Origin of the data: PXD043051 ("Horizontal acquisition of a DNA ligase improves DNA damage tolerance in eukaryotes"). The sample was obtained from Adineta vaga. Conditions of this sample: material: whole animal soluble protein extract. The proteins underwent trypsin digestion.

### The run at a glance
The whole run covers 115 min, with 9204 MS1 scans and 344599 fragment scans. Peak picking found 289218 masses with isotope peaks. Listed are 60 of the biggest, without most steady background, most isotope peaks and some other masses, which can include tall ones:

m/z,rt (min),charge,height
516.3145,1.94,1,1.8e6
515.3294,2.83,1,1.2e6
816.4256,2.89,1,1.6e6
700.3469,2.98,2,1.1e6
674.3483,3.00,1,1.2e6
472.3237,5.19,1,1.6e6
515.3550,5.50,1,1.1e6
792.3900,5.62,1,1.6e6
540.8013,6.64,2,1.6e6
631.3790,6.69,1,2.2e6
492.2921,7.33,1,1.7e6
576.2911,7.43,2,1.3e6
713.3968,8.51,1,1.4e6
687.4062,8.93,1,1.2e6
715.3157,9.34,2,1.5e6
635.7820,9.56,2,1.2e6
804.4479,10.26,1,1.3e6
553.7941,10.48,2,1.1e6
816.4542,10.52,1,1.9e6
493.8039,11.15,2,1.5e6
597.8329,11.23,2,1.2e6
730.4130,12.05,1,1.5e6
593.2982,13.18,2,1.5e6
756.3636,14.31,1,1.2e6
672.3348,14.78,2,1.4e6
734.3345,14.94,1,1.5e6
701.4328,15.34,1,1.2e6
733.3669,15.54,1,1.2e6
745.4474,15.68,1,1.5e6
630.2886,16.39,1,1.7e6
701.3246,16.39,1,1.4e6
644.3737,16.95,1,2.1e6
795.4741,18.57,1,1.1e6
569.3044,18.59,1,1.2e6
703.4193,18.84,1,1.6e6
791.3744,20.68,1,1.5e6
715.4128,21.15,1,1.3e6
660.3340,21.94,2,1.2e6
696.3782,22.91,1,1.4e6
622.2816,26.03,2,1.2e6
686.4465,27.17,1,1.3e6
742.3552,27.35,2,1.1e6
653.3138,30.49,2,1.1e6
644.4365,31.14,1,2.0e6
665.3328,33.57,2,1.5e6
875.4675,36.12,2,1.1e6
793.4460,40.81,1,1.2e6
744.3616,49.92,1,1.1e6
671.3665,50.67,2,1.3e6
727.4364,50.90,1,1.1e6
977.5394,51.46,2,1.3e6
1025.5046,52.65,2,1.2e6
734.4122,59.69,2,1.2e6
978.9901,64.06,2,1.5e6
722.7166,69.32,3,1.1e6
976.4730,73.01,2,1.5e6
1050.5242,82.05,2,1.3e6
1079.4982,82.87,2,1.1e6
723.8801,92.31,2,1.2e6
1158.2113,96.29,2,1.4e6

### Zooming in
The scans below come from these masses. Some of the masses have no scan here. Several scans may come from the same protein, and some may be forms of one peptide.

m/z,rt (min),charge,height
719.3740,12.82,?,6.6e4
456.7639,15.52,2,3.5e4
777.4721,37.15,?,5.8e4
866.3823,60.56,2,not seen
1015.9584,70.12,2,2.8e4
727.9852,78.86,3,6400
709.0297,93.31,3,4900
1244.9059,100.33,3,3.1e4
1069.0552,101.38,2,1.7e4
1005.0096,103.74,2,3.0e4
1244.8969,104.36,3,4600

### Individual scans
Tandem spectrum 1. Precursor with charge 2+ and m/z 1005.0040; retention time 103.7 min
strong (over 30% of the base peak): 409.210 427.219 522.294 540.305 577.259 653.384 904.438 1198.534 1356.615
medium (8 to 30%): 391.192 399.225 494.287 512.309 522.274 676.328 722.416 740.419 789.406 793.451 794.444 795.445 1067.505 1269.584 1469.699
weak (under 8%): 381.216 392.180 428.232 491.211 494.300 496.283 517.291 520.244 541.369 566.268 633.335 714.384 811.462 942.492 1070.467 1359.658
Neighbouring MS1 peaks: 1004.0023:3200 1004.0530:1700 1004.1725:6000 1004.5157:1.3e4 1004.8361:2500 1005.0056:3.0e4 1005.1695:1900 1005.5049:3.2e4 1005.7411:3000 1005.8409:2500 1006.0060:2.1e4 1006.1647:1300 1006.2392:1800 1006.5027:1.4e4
Peptide: (pyro)-ELTTLISAMYDLVGETDR
Confidence: more likely than not
Interpreted peaks: 391.192: y3, 392.180: YDL internal, 399.225: a4, 409.210: b4-H2O, 427.219: b4, 512.309: a5, 520.244: y4, 522.294: b5-H2O, 540.305: b5, 577.259: y5, 653.384: b6, 676.328: y6, 722.416: b7-H2O, 740.419: b7, 789.406: y7, 793.451: b8-H2O, 811.462: b8, 904.438: y8, 942.492: b9, 1067.505: y9, 1198.534: y10, 1269.584: y11, 1356.615: y12, 1469.699: y13

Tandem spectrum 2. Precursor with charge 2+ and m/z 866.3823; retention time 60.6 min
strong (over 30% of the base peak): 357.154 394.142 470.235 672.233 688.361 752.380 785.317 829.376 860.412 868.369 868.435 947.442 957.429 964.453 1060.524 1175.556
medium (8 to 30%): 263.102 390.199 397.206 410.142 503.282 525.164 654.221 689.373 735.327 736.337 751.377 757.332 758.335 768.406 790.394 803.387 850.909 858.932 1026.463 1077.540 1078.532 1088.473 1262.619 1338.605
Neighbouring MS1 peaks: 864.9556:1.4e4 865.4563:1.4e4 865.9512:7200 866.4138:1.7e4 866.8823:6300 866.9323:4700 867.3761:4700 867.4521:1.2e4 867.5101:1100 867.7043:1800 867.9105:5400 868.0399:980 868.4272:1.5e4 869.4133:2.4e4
Peptide: FDMYDISGDGQIDQK
Confidence: almost certain
Interpreted peaks: 263.102: b2, 390.199: y3, 394.142: b3, 503.282: y4, 525.164: DMYD internal, 654.221: b5-H2O, 672.233: b5, 688.361: y6, 735.327: y13++, 785.317: b6, 803.387: y7, 860.412: y8, 947.442: y9, 1060.524: y10, 1175.556: y11, 1338.605: y12

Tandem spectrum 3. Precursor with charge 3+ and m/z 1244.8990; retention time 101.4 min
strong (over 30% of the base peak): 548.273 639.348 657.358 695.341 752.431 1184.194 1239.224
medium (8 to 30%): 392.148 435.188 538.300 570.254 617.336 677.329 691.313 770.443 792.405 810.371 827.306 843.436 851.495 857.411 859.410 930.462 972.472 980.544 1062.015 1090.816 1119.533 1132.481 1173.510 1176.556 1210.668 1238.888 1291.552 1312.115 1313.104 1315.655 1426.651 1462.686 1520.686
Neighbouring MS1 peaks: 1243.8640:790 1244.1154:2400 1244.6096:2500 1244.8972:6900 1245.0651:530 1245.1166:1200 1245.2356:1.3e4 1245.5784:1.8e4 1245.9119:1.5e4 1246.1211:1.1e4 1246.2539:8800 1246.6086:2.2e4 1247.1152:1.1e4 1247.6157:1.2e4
Peptide: unidentified

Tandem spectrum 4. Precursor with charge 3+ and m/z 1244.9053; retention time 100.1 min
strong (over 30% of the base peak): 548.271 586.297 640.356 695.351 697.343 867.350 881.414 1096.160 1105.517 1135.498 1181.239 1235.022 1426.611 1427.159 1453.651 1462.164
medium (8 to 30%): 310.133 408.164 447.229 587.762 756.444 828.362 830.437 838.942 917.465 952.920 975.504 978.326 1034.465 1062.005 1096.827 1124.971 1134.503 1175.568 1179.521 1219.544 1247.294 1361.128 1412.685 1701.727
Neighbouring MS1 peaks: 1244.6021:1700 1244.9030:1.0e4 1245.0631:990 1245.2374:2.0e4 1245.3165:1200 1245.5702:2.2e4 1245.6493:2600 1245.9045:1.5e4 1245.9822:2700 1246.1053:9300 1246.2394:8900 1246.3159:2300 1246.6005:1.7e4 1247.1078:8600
Peptide: none found

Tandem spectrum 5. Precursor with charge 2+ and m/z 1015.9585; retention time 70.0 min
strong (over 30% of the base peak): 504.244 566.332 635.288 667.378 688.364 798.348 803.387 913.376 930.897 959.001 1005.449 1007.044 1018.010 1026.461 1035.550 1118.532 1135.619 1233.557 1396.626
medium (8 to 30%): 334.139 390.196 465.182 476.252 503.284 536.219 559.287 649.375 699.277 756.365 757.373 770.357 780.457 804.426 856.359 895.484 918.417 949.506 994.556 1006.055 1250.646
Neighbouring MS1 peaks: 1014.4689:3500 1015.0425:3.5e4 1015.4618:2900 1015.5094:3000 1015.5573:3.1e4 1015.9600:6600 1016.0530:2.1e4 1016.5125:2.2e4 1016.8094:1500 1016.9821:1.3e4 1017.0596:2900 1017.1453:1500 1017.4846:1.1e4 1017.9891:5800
Peptide: AVAFDMYDISDDGQIDQK
Confidence: almost certain
Interpreted peaks: 334.139: AFD internal, 390.196: y3, 465.182: AFDM internal, 476.252: a5, 503.284: y4, 504.244: b5, 635.288: b6, 688.364: y6, 770.357: a7, 798.348: b7, 803.387: y7, 913.376: b8, 918.417: y8, 930.897: y16++, 1005.449: y9, 1026.461: b9, 1118.532: y10, 1233.557: y11, 1396.626: y12

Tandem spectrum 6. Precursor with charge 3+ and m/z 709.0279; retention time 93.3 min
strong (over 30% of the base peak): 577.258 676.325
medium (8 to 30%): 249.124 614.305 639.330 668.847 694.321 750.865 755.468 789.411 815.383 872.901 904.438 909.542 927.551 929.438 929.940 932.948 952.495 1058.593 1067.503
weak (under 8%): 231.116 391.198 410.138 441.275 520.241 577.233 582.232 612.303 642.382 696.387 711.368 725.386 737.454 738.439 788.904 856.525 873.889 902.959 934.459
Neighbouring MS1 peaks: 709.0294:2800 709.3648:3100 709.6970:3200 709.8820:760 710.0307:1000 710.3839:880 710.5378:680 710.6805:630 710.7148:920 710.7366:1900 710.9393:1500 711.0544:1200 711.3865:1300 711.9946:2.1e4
Peptide: ELTK(cam)LLTAMYDLVGETDR
Confidence: more likely than not
Interpreted peaks: 391.198: y3, 410.138: MYD internal, 520.241: y4, 577.258: y5, 642.382: b5, 668.847: b11++, 676.325: y6, 725.386: b12++, 737.454: b6-H2O, 738.439: b6-NH3, 755.468: b6, 789.411: y7, 856.525: b7, 904.438: y8, 909.542: b8-H2O, 927.551: b8, 1058.593: b9, 1067.503: y9

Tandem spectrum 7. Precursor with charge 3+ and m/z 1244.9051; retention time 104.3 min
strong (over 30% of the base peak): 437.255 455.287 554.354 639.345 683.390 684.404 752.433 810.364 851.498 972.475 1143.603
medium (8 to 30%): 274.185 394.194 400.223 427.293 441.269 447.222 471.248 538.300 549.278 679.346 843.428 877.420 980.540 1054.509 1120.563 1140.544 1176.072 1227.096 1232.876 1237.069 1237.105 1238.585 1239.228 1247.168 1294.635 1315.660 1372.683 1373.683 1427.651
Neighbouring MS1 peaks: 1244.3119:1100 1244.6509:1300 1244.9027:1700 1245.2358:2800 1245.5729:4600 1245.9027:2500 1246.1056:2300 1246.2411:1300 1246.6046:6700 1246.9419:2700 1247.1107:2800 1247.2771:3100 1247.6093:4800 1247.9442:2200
Peptide: unknown

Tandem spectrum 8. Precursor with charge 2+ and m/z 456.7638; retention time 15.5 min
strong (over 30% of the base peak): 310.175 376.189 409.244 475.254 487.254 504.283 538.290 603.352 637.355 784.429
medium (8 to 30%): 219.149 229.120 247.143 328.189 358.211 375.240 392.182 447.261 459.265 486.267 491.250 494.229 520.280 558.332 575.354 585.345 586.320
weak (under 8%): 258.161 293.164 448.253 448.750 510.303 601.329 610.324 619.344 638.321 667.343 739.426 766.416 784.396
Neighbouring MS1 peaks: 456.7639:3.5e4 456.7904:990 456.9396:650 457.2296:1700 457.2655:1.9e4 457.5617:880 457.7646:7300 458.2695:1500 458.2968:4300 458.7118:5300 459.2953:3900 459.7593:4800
Peptide: KFVEVYK
Confidence: almost certain
Interpreted peaks: 219.149: FV-CO internal, 229.120: VE internal, 247.143: FV internal, 258.161: b2-H2O, 310.175: y2, 328.189: VEV internal, 358.211: b3-NH3, 375.240: b3, 376.189: FVE internal, 392.182: EVY internal, 409.244: y3, 448.253: parent-NH3++, 475.254: FVEV internal, 486.267: b4-H2O, 487.254: b4-NH3, 491.250: VEVY internal, 504.283: b4, 520.280: y4-H2O, 538.290: y4, 575.354: a5, 585.345: b5-H2O, 586.320: b5-NH3, 603.352: b5, 619.344: y5-H2O, 637.355: y5, 766.416: b6, 784.429: y6

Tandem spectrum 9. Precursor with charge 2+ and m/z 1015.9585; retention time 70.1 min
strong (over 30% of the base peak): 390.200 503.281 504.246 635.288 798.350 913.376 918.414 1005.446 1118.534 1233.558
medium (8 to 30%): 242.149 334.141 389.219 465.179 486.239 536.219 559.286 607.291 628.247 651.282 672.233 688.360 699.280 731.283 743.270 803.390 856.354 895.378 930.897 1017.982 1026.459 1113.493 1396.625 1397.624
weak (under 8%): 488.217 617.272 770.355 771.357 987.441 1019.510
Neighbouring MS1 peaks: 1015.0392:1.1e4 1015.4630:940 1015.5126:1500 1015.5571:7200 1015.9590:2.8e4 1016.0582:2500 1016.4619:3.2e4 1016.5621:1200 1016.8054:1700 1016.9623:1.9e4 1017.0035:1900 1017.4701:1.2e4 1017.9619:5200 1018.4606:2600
The same precursor as scan 5 and at about the same time. Shared peaks include that scan's y6, y7, y8, y9, y10, y11, y12 and y16++.
Peptide: AVAFDMYDISDDGQIDQK
Confidence: almost certain
Interpreted peaks: 242.149: b3, 334.141: AFD internal, 389.219: b4, 390.200: y3, 465.179: AFDM internal, 486.239: b5-H2O, 503.281: y4, 504.246: b5, 607.291: a6, 635.288: b6, 688.360: y6, 770.355: a7, 798.350: b7, 803.390: y7, 895.378: y15++, 913.376: b8, 918.414: y8, 930.897: y16++, 987.441: y9-H2O, 1005.446: y9, 1026.459: b9, 1113.493: b10, 1118.534: y10, 1233.558: y11, 1396.625: y12, 1397.624: y12 isotope

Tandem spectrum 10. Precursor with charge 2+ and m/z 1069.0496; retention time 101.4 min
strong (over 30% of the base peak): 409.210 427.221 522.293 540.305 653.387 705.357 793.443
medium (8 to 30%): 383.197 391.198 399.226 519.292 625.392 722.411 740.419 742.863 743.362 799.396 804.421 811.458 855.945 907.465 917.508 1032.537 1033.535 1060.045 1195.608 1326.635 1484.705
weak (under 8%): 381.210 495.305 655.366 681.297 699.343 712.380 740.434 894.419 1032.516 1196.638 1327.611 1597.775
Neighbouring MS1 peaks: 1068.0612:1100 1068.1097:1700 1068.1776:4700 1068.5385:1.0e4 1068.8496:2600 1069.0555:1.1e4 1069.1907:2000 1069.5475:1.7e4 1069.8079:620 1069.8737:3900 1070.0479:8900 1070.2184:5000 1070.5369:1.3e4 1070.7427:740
Peptide: (pyro)-ELTTLISAMYDLVGETDRK
Confidence: more likely than not
Interpreted peaks: 399.226: a4, 409.210: b4-H2O, 427.221: b4, 519.292: y4, 522.293: b5-H2O, 540.305: b5, 625.392: a6, 653.387: b6, 699.343: y12++, 705.357: y6, 722.411: b7-H2O, 740.419: b7, 742.863: y13++, 743.362: y13++ isotope, 793.443: b8-H2O, 799.396: y14++, 804.421: y7, 811.458: b8, 855.945: y15++, 917.508: y8, 1032.537: y9, 1033.535: y9 isotope, 1060.045: parent-H2O++, 1195.608: y10, 1326.635: y11, 1484.705: y13, 1597.775: y14

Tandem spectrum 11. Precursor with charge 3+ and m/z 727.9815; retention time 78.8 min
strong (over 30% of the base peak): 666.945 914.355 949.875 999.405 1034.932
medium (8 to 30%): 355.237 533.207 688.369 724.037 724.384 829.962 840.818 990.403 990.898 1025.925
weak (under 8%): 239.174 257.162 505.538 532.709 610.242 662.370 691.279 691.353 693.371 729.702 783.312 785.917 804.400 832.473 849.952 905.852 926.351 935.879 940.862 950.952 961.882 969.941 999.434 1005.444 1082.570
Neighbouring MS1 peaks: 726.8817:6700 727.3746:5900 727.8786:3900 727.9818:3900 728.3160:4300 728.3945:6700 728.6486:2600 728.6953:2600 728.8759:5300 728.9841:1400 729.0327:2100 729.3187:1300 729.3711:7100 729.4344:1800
Peptide: LAVAFDMYDISDDGQIDQK with a calcium ion in place of two protons (+37.947 Da) (unlocalised)
Confidence: about even
Interpreted peaks: 257.162: y2-H2O, 355.237: b4, 688.369: y6, 783.312: y13++, 840.818: y14++, 905.852: y15-NH3++, 914.355: y15++, 940.862: y16-H2O++, 949.875: y16++, 990.403: y17-H2O++, 990.898: y17-NH3++, 999.405: y17++, 1005.444: y9, 1025.925: y18-H2O++, 1034.932: y18++

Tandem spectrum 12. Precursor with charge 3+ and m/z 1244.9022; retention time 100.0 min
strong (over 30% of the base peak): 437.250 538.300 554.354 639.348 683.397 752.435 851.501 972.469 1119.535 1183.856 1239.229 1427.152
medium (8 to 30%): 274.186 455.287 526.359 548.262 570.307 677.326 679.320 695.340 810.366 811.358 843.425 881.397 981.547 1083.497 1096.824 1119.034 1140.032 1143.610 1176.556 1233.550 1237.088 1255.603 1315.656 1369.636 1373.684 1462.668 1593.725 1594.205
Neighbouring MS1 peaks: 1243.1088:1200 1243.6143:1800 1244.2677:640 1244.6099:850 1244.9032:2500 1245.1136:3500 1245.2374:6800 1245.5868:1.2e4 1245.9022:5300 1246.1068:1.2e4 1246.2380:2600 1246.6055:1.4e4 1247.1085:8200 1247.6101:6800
Peptide: unassigned

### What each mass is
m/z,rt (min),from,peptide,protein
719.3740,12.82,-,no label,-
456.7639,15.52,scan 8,KFVEVYK,EF-hand domain-containing protein (A0A814GFD7)
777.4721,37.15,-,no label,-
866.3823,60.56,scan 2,FDMYDISGDGQIDQK,a variant or close relative of EF-hand domain-containing protein (A0A814GFD7)
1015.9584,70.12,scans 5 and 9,AVAFDMYDISDDGQIDQK,a variant or close relative of EF-hand domain-containing protein (A0A814GFD7)
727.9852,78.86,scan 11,LAVAFDMYDISDDGQIDQK with a calcium ion in place of two protons (+37.947 Da) (unlocalised) (only a guess),"a variant or close relative of EF-hand domain-containing protein (A0A814GFD7), if the peptide is right"
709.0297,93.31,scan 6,ELTK(cam)LLTAMYDLVGETDR (uncertain),"a variant or close relative of EF-hand domain-containing protein (A0A814GFD7), if the peptide is right"
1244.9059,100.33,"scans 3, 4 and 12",no label,-
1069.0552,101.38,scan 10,(pyro)-ELTTLISAMYDLVGETDRK (uncertain),"a variant or close relative of EF-hand domain-containing protein (A0A814GFD7), if the peptide is right"
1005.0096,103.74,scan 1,(pyro)-ELTTLISAMYDLVGETDR (uncertain),"a variant or close relative of EF-hand domain-containing protein (A0A814GFD7), if the peptide is right"
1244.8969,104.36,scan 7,no label,-

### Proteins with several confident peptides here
- Scans 2, 5, 8 and 9: 3 peptides of EF-hand domain-containing protein (EDS130_LOCUS14617, A0A814GFD7, Adineta ricciae) or of its close relatives. Scans 1, 6, 10 and 11 may belong here too.